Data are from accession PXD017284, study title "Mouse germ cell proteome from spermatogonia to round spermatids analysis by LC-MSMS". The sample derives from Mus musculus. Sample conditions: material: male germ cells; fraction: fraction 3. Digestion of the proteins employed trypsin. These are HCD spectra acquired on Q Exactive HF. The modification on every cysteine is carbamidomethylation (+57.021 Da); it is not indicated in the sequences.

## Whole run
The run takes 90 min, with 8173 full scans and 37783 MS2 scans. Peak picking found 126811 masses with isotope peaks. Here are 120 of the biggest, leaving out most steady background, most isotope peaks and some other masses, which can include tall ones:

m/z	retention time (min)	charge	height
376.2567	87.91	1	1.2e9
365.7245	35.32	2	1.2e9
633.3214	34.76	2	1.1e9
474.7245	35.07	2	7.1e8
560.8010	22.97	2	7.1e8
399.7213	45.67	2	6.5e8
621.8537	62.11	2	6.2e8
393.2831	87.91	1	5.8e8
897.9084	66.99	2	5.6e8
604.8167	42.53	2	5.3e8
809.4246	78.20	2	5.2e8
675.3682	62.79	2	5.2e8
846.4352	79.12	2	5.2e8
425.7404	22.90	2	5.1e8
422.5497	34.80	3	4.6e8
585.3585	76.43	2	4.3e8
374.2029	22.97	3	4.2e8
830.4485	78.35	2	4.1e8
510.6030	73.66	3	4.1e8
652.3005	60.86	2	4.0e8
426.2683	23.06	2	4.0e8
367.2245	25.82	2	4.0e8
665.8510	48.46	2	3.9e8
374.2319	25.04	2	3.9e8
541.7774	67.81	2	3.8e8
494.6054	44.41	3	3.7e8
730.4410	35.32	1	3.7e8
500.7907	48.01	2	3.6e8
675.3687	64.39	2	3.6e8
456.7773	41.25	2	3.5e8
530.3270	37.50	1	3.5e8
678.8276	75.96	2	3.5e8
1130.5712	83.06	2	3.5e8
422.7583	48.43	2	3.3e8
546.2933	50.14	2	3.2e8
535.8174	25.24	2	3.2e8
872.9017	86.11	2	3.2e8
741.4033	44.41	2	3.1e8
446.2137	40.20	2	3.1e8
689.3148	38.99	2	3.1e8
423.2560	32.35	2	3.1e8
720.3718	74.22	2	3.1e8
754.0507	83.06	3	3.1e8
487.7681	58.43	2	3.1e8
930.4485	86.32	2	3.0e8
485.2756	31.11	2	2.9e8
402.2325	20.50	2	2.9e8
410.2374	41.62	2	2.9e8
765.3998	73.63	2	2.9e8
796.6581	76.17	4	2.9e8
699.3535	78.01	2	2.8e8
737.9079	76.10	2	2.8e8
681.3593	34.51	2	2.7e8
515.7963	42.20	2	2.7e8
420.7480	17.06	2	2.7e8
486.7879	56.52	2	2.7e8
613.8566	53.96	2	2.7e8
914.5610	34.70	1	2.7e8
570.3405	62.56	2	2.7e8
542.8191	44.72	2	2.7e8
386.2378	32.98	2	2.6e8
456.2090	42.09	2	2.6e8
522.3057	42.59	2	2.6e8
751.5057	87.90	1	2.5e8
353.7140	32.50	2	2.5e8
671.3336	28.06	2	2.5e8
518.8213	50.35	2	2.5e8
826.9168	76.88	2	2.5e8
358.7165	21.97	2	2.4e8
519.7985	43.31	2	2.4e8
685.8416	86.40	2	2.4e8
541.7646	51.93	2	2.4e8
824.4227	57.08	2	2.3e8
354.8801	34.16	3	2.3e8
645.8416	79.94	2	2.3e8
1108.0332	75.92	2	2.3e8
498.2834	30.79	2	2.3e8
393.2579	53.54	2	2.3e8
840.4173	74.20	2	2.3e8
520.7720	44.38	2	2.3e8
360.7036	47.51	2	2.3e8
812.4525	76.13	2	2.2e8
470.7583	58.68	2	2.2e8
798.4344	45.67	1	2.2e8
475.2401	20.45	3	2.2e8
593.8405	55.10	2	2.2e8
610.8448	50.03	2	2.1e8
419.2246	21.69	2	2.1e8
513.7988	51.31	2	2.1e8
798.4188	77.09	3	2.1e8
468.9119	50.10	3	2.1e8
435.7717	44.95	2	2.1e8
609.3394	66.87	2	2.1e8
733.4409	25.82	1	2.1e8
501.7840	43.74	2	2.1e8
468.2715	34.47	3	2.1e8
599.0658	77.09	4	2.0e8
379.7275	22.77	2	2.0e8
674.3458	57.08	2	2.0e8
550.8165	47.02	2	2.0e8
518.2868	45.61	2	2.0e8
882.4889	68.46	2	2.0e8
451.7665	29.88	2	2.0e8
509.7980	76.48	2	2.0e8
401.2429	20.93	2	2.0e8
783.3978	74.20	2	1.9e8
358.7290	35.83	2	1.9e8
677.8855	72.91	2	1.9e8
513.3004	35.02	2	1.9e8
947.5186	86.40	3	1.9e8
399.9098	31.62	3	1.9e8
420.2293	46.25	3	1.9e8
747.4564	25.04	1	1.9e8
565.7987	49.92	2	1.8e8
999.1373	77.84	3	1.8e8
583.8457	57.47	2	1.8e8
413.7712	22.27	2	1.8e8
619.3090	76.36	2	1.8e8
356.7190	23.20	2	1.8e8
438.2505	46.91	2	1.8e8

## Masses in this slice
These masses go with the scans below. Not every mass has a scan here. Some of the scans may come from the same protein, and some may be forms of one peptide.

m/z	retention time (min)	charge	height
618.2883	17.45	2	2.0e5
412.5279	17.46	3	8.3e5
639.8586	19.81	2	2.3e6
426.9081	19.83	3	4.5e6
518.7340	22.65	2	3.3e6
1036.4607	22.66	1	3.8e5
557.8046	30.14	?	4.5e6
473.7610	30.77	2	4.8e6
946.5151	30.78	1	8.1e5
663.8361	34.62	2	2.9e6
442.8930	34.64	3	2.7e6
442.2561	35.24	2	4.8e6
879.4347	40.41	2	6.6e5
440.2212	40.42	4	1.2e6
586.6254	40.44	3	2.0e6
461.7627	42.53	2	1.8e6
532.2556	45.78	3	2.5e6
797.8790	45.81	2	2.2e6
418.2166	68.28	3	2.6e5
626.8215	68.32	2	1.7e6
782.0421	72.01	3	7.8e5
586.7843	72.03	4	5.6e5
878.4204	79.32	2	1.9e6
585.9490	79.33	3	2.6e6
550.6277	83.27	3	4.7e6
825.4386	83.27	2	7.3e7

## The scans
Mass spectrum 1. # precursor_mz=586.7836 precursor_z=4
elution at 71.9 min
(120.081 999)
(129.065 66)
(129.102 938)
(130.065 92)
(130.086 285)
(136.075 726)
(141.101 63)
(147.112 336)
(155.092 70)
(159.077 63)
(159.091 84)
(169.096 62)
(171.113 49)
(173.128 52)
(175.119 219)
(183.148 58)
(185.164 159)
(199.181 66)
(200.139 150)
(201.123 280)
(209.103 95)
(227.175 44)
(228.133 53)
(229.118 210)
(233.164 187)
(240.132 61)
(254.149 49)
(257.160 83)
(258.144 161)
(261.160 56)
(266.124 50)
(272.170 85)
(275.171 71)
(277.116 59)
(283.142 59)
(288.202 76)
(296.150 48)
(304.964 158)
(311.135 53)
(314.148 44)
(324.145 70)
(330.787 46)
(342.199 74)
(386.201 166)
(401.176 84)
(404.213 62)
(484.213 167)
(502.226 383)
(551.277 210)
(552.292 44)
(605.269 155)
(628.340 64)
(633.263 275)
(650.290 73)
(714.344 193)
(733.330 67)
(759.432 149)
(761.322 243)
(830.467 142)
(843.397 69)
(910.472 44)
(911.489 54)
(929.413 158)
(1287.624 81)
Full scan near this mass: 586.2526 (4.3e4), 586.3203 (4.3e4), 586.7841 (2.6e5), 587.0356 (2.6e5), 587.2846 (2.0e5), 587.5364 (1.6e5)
First choice: RDETMQPAKPSFLEYFEQK
Estimated probability: 99%
Other candidates: nothing close
Source protein: Serine/threonine-protein kinase 4 (Stk4, Q9JI11)
Peak identities: immonium F = 120.08 | y1-H2O = 129.10 | y1-NH3 = 130.09 | immonium Y = 136.08 | int. PA-CO = 141.10 | y1 = 147.11 | int. PA = 169.10 | int. AK = 200.14 | int. FL-CO = 233.16 | y2-H2O = 257.16 | y2-NH3 = 258.14 | int. FL = 261.16 | y2 = 275.17 | int. FE = 277.12 | y3-H2O = 386.20 | b3 = 401.18 | y3 = 404.21 | b4-H2O = 484.21 | b4 = 502.23 | y4 = 551.28 | a5 = 605.27 | int. PAKPSF = 628.34 | b5 = 633.26 | y5 = 714.34 | a6 = 733.33 | b6 = 761.32 | y6 = 843.40 | b8 = 929.41 | y10 = 1287.62

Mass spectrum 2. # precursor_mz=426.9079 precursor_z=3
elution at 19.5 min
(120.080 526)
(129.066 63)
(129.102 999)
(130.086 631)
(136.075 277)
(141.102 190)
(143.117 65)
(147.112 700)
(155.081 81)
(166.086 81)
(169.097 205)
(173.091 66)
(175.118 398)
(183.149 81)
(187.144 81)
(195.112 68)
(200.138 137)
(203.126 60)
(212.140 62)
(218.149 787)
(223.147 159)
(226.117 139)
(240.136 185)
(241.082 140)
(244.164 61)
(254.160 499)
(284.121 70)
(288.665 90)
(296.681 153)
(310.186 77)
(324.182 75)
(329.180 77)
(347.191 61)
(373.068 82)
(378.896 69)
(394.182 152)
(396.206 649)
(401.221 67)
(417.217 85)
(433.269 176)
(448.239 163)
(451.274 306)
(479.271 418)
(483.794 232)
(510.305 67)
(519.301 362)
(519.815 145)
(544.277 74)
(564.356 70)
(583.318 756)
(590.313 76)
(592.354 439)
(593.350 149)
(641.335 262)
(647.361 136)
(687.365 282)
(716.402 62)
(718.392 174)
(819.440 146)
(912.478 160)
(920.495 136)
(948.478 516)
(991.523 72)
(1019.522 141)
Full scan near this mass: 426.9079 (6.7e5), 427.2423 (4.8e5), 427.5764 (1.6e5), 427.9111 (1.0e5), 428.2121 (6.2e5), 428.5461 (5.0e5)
First choice: IPRPQPAATEAK
Estimated probability: 99%
Other candidates: nothing close
Source protein: La-related protein 4 (Larp4, Q8BWW4)
Peak identities: y1-H2O = 129.10 | y1-NH3 = 130.09 | y1 = 147.11 | b3-H2O++ = 175.12 | a2 = 183.15 | y2-H2O = 200.14 | y2 = 218.15 | int. PAA = 240.14 | b5++ = 296.68 | y3-H2O = 329.18 | y3 = 347.19 | y4 = 448.24 | int. PRPQ = 479.27 | a5 = 564.36 | y11++ = 583.32 | y6 = 590.31 | b5 = 592.35 | int. PRPQPA = 647.36 | y7 = 687.37 | y9 = 912.48

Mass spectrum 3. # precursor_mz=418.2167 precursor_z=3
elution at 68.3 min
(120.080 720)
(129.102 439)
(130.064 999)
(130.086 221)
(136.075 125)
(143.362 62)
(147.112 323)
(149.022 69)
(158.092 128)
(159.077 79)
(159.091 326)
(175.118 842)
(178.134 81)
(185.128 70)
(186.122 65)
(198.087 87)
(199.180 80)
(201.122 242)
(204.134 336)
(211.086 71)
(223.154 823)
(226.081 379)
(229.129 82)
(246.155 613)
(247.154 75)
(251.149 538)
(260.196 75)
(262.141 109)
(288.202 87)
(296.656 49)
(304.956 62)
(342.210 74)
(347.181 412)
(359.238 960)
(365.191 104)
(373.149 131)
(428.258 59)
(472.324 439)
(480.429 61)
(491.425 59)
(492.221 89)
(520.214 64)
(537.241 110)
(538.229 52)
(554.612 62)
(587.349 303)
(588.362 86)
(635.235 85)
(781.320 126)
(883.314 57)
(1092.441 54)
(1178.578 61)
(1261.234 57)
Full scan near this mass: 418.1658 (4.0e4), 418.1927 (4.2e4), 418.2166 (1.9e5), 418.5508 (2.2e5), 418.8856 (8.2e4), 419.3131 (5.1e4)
First choice: HINWDDLLAR
Estimated probability: 99%
Other candidates: nothing close
Source protein: Ribosomal protein S6 kinase beta-2 (Rps6kb2, Q9Z1M4)
Peak identities: y1-NH3 = 158.09 | immonium W = 159.09 | y1 = 175.12 | int. LA = 185.13 | a2 = 223.15 | y2-NH3 = 229.13 | y2 = 246.16 | b2 = 251.15 | y3-NH3 = 342.21 | b3-H2O = 347.18 | y3 = 359.24 | b3 = 365.19 | y4 = 472.32 | y5 = 587.35 | b6 = 781.32

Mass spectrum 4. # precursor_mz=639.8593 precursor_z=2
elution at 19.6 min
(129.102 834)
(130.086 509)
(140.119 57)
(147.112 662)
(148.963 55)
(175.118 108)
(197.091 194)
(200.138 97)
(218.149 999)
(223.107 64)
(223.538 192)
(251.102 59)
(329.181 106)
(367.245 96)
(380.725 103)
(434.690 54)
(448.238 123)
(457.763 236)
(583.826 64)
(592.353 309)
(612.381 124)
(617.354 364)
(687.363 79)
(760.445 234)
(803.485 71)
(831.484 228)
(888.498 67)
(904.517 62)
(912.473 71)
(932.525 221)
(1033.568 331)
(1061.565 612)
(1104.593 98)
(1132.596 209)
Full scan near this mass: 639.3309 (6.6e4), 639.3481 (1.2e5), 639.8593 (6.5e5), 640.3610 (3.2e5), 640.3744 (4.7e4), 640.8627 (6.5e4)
The same neutral mass as scan 2, in a different charge state and at about the same time. Shared peaks include scan 2's b5, y1, y2, y4, y7 and y9.
First choice: IPRPQPAATEAK
Estimated probability: 99%
Other candidates: nothing close
Source protein: La-related protein 4 (Larp4, Q8BWW4)
Peak identities: y1-H2O = 129.10 | y1-NH3 = 130.09 | y1 = 147.11 | y2-H2O = 200.14 | y2 = 218.15 | y3-H2O = 329.18 | b3 = 367.25 | b7++ = 380.73 | y4 = 448.24 | b9-H2O++ = 457.76 | b5 = 592.35 | y7 = 687.36 | b7 = 760.45 | a8 = 803.49 | b8 = 831.48 | y9 = 912.47 | b9 = 932.53 | a10 = 1033.57 | b10 = 1061.57 | b11 = 1132.60

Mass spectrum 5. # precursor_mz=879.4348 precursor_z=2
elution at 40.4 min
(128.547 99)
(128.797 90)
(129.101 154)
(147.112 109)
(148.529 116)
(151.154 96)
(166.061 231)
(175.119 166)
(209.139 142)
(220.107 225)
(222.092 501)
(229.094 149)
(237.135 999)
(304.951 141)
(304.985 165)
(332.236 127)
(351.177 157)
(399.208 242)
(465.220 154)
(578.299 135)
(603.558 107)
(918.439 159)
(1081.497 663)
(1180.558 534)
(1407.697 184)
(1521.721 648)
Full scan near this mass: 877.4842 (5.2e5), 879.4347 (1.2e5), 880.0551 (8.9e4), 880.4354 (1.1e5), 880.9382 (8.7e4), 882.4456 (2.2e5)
First choice: VHNNIVYNEYISHR
Estimated probability: 99%
Other candidates: nothing close
Source protein: DNA/RNA-binding protein KIN17 (Kin, Q8K339)
Peak identities: y1 = 175.12 | a2 = 209.14 | int. NN = 229.09 | b2 = 237.14 | b3 = 351.18 | y3 = 399.21 | b4 = 465.22 | b5 = 578.30 | y7 = 918.44 | y8 = 1081.50 | y9 = 1180.56 | y11 = 1407.70 | y12 = 1521.72

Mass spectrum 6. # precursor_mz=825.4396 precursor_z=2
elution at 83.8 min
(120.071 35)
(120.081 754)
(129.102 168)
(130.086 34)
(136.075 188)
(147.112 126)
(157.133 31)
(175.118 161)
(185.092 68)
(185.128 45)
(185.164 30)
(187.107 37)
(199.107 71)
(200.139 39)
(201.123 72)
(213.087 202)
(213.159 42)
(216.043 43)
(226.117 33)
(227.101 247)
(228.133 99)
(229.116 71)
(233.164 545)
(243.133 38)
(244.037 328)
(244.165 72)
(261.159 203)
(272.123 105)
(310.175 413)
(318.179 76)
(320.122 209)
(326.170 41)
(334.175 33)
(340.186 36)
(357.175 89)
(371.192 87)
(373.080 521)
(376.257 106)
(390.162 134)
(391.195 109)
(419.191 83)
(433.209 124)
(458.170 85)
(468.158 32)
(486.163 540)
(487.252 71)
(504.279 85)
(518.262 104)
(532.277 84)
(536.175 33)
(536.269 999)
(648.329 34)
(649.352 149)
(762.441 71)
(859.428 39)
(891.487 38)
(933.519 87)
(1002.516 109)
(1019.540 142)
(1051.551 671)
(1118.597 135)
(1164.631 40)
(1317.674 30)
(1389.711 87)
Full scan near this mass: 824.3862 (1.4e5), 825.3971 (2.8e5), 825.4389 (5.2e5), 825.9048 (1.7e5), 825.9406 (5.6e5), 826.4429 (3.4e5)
First choice: LFGDVVQELLPEYK
Estimated probability: 99%
Other candidates: nothing close
Source protein: DNA replication licensing factor MCM7 (Mcm7, Q61881)
Peak identities: immonium F = 120.08 | y1-H2O = 129.10 | y1-NH3 = 130.09 | immonium Y = 136.08 | y1 = 147.11 | int. PE-CO = 199.11 | int. VQ-CO = 200.14 | int. PE = 227.10 | int. VQ = 228.13 | a2 = 233.16 | int. EL = 243.13 | b2 = 261.16 | int. GDV = 272.12 | y2 = 310.18 | b3 = 318.18 | int. FGD = 320.12 | int. LPE = 340.19 | int. VQE = 357.18 | int. QEL = 371.19 | int. PEY = 390.16 | int. FGDV = 419.19 | b4 = 433.21 | a5 = 504.28 | y4-H2O = 518.26 | b5 = 532.28 | y4 = 536.27 | y5 = 649.35 | y6 = 762.44 | y7 = 891.49 | y8-NH3 = 1002.52 | y8 = 1019.54 | y9 = 1118.60 | y12 = 1389.71

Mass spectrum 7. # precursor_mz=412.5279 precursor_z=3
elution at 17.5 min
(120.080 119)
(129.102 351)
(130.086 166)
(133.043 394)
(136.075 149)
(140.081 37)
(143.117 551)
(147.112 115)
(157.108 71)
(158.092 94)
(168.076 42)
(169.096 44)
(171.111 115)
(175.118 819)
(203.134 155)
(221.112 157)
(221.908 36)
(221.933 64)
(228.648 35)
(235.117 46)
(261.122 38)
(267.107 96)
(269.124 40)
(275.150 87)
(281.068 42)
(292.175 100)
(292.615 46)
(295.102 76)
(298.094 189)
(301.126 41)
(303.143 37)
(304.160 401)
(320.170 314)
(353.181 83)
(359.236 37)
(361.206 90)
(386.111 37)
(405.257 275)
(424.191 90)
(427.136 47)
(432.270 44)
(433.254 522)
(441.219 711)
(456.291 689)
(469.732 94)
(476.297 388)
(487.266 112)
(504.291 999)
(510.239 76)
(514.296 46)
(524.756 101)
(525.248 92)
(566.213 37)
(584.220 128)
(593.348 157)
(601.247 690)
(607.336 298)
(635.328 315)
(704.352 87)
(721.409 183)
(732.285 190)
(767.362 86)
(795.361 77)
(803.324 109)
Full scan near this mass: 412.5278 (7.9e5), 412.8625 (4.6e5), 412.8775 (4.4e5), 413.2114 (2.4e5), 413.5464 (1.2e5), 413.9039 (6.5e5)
First choice: RYIAMCHER
Estimated probability: 99%
Other candidates: nothing close
Source protein: DNA replication licensing factor MCM7 (Mcm7, Q61881)
Peak identities: immonium C(cam) = 133.04 | immonium Y = 136.08 | y1-H2O = 157.11 | y1-NH3 = 158.09 | y1 = 175.12 | y3++ = 221.11 | int. HE = 267.11 | a2 = 292.18 | y4-NH3++ = 292.62 | int. CH = 298.09 | y4++ = 301.13 | b2-NH3 = 303.14 | y2 = 304.16 | b2 = 320.17 | a3 = 405.26 | y3-NH3 = 424.19 | int. CHE = 427.14 | b3 = 433.25 | y3 = 441.22 | a4 = 476.30 | b4-NH3 = 487.27 | b4 = 504.29 | y4-NH3 = 584.22 | y4 = 601.25 | a5 = 607.34 | b5 = 635.33 | y5 = 732.29 | a6 = 767.36 | b6 = 795.36 | y6 = 803.32
Another precursor seems to contribute: AVQGCGAHPAIR, 3+, precursor 412.88. Ions: b2 = 171.11 | y3 = 359.24 | y4 = 456.29 | y5 = 593.35 | y7 = 721.41

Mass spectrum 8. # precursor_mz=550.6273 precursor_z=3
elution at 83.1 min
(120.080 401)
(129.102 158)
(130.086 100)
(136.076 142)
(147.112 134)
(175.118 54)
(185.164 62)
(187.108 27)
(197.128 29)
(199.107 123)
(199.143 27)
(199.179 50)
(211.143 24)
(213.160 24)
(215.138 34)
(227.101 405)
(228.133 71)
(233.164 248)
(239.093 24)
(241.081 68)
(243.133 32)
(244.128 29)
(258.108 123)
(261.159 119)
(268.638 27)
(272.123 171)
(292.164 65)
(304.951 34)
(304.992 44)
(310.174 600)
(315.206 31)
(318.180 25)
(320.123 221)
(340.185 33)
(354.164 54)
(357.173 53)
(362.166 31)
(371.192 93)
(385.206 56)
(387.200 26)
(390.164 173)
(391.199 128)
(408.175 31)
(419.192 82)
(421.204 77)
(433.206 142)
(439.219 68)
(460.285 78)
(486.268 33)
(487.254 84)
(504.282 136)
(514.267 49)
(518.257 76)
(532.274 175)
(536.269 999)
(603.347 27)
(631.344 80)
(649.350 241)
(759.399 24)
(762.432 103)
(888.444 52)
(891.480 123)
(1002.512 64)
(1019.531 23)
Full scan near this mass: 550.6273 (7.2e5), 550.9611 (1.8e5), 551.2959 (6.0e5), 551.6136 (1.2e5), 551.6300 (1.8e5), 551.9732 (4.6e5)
The same neutral mass as scan 6, at another charge. Recurring here: that scan's b5, y1, y2, y4, y5, y6, y7 and y8.
First choice: LFGDVVQELLPEYK
Estimated probability: 99%
Other candidates: nothing close
Source protein: DNA replication licensing factor MCM7 (Mcm7, Q61881)
Peak identities: immonium F = 120.08 | y1-H2O = 129.10 | y1-NH3 = 130.09 | immonium Y = 136.08 | y1 = 147.11 | int. PE-CO = 199.11 | int. VV = 199.14 | int. LP = 211.14 | int. EL-CO = 215.14 | int. PE = 227.10 | int. VQ = 228.13 | a2 = 233.16 | int. EL = 243.13 | int. QE = 258.11 | b2 = 261.16 | y4++ = 268.64 | int. GDV = 272.12 | y2-H2O = 292.16 | y2 = 310.17 | b3 = 318.18 | int. FGD = 320.12 | int. LPE = 340.19 | int. VQE = 357.17 | int. QEL = 371.19 | int. PEY = 390.16 | int. FGDV = 419.19 | y3-H2O = 421.20 | b4 = 433.21 | y3 = 439.22 | a5 = 504.28 | b5-H2O = 514.27 | y4-H2O = 518.26 | b5 = 532.27 | y4 = 536.27 | a6 = 603.35 | b6 = 631.34 | y5 = 649.35 | b7 = 759.40 | y6 = 762.43 | b8 = 888.44 | y7 = 891.48 | y8-NH3 = 1002.51 | y8 = 1019.53

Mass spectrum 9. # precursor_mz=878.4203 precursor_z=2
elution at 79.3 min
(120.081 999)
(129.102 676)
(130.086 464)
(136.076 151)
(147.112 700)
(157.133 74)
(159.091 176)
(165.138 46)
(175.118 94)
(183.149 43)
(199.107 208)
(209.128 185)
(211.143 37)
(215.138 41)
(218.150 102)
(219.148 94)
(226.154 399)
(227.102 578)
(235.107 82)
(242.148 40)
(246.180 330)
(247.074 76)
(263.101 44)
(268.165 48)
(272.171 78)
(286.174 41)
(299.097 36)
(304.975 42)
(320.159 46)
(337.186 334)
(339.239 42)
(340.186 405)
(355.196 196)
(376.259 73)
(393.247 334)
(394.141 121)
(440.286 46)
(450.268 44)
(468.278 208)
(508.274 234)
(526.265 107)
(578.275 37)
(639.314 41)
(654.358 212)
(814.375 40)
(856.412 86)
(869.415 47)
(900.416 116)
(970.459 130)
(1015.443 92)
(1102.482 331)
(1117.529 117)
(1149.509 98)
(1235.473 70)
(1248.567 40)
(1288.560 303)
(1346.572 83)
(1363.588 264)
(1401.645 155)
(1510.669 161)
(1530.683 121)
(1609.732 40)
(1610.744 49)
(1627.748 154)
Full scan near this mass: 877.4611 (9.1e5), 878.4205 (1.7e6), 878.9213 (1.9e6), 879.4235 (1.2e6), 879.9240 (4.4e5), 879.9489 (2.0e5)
First choice: KPELWSDNFMDFVK
Estimated probability: 99%
Other candidates: nothing close
Source protein: Serine/threonine-protein kinase 4 (Stk4, Q9JI11)
Peak identities: immonium F = 120.08 | y1-H2O = 129.10 | y1-NH3 = 130.09 | y1 = 147.11 | immonium W = 159.09 | int. PE-CO = 199.11 | b2-NH3 = 209.13 | b2 = 226.15 | int. PE = 227.10 | int. DF-CO = 235.11 | y2 = 246.18 | int. MD = 247.07 | int. DF = 263.10 | b3-H2O = 337.19 | int. PEL = 340.19 | b3 = 355.20 | y3 = 393.25 | int. FMD = 394.14 | a4 = 440.29 | b4-H2O = 450.27 | b4 = 468.28 | y4 = 508.27 | int. PELW = 526.27 | y5 = 639.31 | b5 = 654.36 | y13++ = 814.38 | b7 = 856.41 | precursor-H2O++ = 869.42 | y7 = 900.42 | b8 = 970.46 | y8 = 1015.44 | y9 = 1102.48 | b9 = 1117.53 | b10 = 1248.57 | y10 = 1288.56 | b11-NH3 = 1346.57 | b11 = 1363.59 | y11 = 1401.65 | b12 = 1510.67 | y12 = 1530.68 | b13 = 1609.73 | b13 iso1 = 1610.74 | y13 = 1627.75

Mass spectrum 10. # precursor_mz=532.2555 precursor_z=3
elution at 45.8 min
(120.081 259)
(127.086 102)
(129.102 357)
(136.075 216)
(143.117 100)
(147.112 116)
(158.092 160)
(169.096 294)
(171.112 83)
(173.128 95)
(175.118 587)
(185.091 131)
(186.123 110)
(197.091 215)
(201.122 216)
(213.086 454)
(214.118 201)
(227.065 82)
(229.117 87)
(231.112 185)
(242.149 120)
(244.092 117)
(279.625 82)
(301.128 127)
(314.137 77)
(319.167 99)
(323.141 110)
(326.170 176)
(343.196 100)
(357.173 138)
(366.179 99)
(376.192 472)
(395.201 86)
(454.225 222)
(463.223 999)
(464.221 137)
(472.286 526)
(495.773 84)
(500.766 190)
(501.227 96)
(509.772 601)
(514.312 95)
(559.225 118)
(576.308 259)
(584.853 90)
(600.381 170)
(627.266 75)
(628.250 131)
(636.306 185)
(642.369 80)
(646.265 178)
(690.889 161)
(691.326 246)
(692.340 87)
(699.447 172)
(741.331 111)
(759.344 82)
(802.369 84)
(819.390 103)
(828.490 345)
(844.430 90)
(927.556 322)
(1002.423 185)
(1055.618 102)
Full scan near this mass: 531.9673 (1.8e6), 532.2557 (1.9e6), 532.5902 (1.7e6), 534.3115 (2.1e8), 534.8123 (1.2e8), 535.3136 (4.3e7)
First choice: QFYHSIQDLSGGSR
Estimated probability: 99%
Other candidates: nothing close
Source protein: Serine/threonine-protein kinase A-Raf (Araf, P04627)
Peak identities: immonium F = 120.08 | immonium Y = 136.08 | y1-NH3 = 158.09 | y1 = 175.12 | b4-H2O++ = 279.63 | y3 = 319.17 | b5-H2O++ = 323.14 | int. IQD = 357.17 | y4 = 376.19 | y5 = 463.22 | b8-H2O++ = 501.23 | b4-NH3 = 559.23 | y6 = 576.31 | b5-NH3 = 646.27 | y7 = 691.33 | b6-NH3 = 759.34 | y8-NH3 = 802.37 | y8 = 819.39 | b8-NH3 = 1002.42
Another precursor seems to contribute: VNPDLQVEVKPSIR, 3+, precursor 531.97. Ions: b2 = 214.12 | y4 = 472.29 | y5 = 600.38 | y6 = 699.45 | y7 = 828.49 | y8 = 927.56 | y9 = 1055.62

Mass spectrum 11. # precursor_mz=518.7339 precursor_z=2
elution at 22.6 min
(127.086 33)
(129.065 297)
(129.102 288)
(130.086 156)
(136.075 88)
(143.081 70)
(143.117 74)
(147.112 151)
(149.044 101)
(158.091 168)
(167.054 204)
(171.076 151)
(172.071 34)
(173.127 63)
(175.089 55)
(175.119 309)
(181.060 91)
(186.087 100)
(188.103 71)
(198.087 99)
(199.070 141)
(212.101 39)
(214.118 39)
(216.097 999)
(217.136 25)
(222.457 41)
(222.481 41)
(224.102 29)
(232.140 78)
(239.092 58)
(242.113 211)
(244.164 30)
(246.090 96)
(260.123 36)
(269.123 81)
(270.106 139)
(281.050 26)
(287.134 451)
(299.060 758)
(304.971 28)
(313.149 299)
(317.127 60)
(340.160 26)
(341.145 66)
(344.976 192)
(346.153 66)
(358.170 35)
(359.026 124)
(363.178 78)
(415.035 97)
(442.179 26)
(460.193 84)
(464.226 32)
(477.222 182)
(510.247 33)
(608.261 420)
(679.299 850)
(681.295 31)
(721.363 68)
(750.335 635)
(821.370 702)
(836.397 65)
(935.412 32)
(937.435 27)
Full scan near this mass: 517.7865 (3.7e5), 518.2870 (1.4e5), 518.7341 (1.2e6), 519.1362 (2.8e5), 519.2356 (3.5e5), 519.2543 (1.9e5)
First choice: TNAAAMNMGR
Estimated probability: 99%
Other candidates: nothing close
Source protein: La-related protein 4 (Larp4, Q8BWW4)
Peak identities: int. AA = 143.08 | y1-NH3 = 158.09 | y1 = 175.12 | int. NA = 186.09 | a2 = 188.10 | b2-H2O = 198.09 | b2-NH3 = 199.07 | int. AAA = 214.12 | b2 = 216.10 | y2 = 232.14 | int. MN = 246.09 | b3-H2O = 269.12 | b3-NH3 = 270.11 | b3 = 287.13 | int. AMN = 317.13 | b4-NH3 = 341.15 | y3-NH3 = 346.15 | b4 = 358.17 | y3 = 363.18 | y4-NH3 = 460.19 | y4 = 477.22 | y5 = 608.26 | y6 = 679.30 | y7 = 750.34 | y8 = 821.37 | y9 = 935.41

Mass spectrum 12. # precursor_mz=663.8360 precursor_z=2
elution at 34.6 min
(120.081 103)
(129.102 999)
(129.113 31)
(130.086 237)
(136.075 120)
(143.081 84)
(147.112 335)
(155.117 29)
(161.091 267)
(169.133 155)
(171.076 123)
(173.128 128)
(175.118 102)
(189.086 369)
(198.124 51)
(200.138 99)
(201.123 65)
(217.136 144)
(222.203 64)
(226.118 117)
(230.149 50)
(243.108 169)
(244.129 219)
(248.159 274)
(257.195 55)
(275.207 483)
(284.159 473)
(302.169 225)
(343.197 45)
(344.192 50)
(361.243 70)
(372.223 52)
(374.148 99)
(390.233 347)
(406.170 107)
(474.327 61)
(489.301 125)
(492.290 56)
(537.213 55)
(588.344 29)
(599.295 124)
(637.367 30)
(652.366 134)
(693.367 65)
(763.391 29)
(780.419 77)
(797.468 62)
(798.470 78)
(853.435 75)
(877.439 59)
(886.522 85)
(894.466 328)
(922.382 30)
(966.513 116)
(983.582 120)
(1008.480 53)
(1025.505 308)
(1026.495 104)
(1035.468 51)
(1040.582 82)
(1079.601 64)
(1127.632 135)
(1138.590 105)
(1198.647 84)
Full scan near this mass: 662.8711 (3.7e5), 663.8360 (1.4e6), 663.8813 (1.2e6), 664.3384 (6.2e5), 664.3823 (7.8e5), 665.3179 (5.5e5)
First choice: TSLMNQYVN(deam)KK
Estimated probability: 99%
Other candidates: nothing close
Source protein: Ras-related protein Rab-7a (Rab7a, P51150)
Peak identities: y1-H2O = 129.10 | y1-NH3 = 130.09 | immonium Y = 136.08 | y1 = 147.11 | a2 = 161.09 | b2-H2O = 171.08 | int. SL-CO = 173.13 | b2 = 189.09 | int. SL = 201.12 | int. NQ = 243.11 | int. N(deam)K = 244.13 | y2-H2O = 257.20 | y2 = 275.21 | b3-H2O = 284.16 | b3 = 302.17 | int. VN(deam)K = 343.20 | y3-H2O = 372.22 | int. MNQ = 374.15 | y3 = 390.23 | int. NQY = 406.17 | y4 = 489.30 | int. MNQY = 537.21 | y5 = 652.37 | y6-NH3 = 763.39 | y6 = 780.42 | y7-NH3 = 877.44 | y7 = 894.47 | y8-NH3 = 1008.48 | y8 = 1025.51 | y9 = 1138.59

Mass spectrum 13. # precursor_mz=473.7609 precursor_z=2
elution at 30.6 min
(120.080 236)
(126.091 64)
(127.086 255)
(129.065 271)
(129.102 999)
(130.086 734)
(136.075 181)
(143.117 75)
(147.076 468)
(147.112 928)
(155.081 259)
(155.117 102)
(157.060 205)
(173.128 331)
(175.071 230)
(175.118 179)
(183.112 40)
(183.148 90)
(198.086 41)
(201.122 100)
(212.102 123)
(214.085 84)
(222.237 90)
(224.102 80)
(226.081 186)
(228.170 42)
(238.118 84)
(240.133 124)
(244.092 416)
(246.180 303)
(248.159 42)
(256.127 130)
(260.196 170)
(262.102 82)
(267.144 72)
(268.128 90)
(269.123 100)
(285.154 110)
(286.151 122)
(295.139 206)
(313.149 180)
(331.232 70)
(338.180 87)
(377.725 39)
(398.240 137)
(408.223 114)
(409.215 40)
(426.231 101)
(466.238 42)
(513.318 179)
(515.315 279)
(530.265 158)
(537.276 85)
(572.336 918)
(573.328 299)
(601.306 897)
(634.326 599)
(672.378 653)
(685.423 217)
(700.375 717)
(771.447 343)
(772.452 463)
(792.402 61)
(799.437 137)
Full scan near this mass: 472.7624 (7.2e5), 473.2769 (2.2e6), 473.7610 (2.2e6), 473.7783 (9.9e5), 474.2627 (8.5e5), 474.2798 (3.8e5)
First choice: SSSLGPSALK
Estimated probability: 99%
Other candidates: nothing close
Source protein: DNA/RNA-binding protein KIN17 (Kin, Q8K339)
Peak identities: y1-H2O = 129.10 | y1-NH3 = 130.09 | a2 = 147.08 | y1 = 147.11 | b2-H2O = 157.06 | b2 = 175.07 | int. PSA-H2O = 238.12 | b3-H2O = 244.09 | int. PSA = 256.13 | y2 = 260.20 | b3 = 262.10 | int. GPSA = 313.15 | y3 = 331.23 | y8-H2O++ = 377.73 | y5 = 515.32 | y6 = 572.34 | y7 = 685.42 | y8 = 772.45

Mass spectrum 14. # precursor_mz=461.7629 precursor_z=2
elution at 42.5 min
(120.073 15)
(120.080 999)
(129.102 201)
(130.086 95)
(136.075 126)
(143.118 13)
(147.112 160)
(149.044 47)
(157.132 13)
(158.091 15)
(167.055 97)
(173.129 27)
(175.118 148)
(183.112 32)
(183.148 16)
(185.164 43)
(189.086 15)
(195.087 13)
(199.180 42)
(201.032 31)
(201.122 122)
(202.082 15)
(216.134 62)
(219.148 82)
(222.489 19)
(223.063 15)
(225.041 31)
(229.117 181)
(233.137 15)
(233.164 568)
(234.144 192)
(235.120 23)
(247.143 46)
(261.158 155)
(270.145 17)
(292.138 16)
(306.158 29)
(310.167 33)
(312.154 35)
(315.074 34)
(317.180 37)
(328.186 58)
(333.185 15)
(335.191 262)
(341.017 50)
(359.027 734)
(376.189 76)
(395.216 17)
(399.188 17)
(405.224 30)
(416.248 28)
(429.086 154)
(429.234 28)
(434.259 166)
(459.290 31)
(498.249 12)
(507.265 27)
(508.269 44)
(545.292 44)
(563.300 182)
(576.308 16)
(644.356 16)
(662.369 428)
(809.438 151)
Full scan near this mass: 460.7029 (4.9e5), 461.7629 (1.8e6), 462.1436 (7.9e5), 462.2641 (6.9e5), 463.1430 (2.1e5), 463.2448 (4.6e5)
First choice: LFVEVTSK
Estimated probability: 99%
Other candidates: nothing close
Source protein: La-related protein 4 (Larp4, Q8BWW4)
Peak identities: immonium F = 120.08 | y1-H2O = 129.10 | y1-NH3 = 130.09 | y1 = 147.11 | int. VT-CO = 173.13 | int. VT-H2O = 183.11 | int. TS = 189.09 | int. VT = 201.12 | y2-H2O = 216.13 | int. FV-CO = 219.15 | int. VE = 229.12 | a2 = 233.16 | y2 = 234.14 | int. FV = 247.14 | b2 = 261.16 | y3-H2O = 317.18 | int. VEV = 328.19 | y3 = 335.19 | y7++ = 405.22 | y4-H2O = 416.25 | int. VEVT = 429.23 | y4 = 434.26 | y5-H2O = 545.29 | y5 = 563.30 | y6-H2O = 644.36 | y6 = 662.37 | y7 = 809.44

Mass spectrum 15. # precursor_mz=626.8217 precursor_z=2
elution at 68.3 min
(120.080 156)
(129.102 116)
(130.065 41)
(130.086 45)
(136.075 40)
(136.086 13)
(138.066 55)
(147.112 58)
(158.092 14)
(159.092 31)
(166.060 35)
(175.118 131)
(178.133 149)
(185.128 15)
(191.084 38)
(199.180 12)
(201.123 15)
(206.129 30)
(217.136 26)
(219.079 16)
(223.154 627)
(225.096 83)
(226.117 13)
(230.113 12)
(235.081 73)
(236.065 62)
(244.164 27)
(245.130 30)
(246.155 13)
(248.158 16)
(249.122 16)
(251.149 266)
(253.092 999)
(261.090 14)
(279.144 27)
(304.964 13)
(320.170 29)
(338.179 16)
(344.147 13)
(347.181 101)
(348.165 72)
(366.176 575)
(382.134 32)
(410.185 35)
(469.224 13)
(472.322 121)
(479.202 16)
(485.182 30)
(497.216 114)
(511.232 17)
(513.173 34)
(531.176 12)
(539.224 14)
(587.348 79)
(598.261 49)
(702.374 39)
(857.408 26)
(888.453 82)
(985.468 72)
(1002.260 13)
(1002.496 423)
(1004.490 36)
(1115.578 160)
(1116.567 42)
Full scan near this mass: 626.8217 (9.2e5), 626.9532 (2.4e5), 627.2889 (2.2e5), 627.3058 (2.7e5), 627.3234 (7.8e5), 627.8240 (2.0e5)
The same neutral mass as scan 3, at another charge and at about the same time. Recurring here: scan 3's b2, y1, y2, y4 and y5.
First choice: HINWDDLLAR
Estimated probability: 99%
Other candidates: nothing close
Source protein: Ribosomal protein S6 kinase beta-2 (Rps6kb2, Q9Z1M4)
Peak identities: y1-NH3 = 158.09 | immonium W = 159.09 | y1 = 175.12 | a2 = 223.15 | y2 = 246.16 | b2 = 251.15 | b3-H2O = 347.18 | b3-NH3 = 348.17 | y4 = 472.32 | y5 = 587.35 | y6 = 702.37 | y7 = 888.45 | y8-NH3 = 985.47 | y8 = 1002.50 | y9 = 1115.58

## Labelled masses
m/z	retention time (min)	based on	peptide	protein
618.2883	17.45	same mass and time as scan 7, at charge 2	RYIAMCHER	Mcm7
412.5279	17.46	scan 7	RYIAMCHER	Mcm7
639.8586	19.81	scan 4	IPRPQPAATEAK	Larp4
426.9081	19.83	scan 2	IPRPQPAATEAK	Larp4
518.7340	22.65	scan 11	TNAAAMNMGR	Larp4
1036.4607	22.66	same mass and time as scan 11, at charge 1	TNAAAMNMGR	Larp4
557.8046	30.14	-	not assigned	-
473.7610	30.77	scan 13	SSSLGPSALK	Kin
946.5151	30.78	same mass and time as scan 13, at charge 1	SSSLGPSALK	Kin
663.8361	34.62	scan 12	TSLMNQYVN(deam)KK	Rab7a
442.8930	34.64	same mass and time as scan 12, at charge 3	TSLMNQYVN(deam)KK	Rab7a
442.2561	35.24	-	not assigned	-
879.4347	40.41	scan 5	VHNNIVYNEYISHR	Kin
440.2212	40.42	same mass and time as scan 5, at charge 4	VHNNIVYNEYISHR	Kin
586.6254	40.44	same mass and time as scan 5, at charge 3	VHNNIVYNEYISHR	Kin
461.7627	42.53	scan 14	LFVEVTSK	Larp4
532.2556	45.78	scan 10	QFYHSIQDLSGGSR	Araf
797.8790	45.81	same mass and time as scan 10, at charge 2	QFYHSIQDLSGGSR	Araf
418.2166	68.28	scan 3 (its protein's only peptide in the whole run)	HINWDDLLAR	Rps6kb2 (rests on one peptide)
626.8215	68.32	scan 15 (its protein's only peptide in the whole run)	HINWDDLLAR	Rps6kb2 (rests on one peptide)
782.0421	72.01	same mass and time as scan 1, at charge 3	RDETMQPAKPSFLEYFEQK	Stk4
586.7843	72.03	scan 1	RDETMQPAKPSFLEYFEQK	Stk4
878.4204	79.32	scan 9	KPELWSDNFMDFVK	Stk4
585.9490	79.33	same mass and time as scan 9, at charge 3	KPELWSDNFMDFVK	Stk4
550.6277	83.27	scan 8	LFGDVVQELLPEYK	Mcm7
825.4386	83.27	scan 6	LFGDVVQELLPEYK	Mcm7

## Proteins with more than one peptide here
- Scans 1 and 9: 2 peptides of Serine/threonine-protein kinase 4 (Stk4, Q9JI11). These scans cover residues 246-259 and 384-402 of its 487 residues.
- Scans 2, 4, 11 and 14: 3 peptides of La-related protein 4 (Larp4, Q8BWW4). These scans cover residues 3-10, 354-363 and 455-466 of its 719 residues.
- Scans 5 and 13: 2 peptides of DNA/RNA-binding protein KIN17 (Kin, Q8K339). These scans cover residues 89-102 and 222-231 of its 391 residues.
- Scans 6, 7 and 8: 2 peptides of DNA replication licensing factor MCM7 (Mcm7, Q61881). These scans cover residues 76-89 and 561-569 of its 719 residues.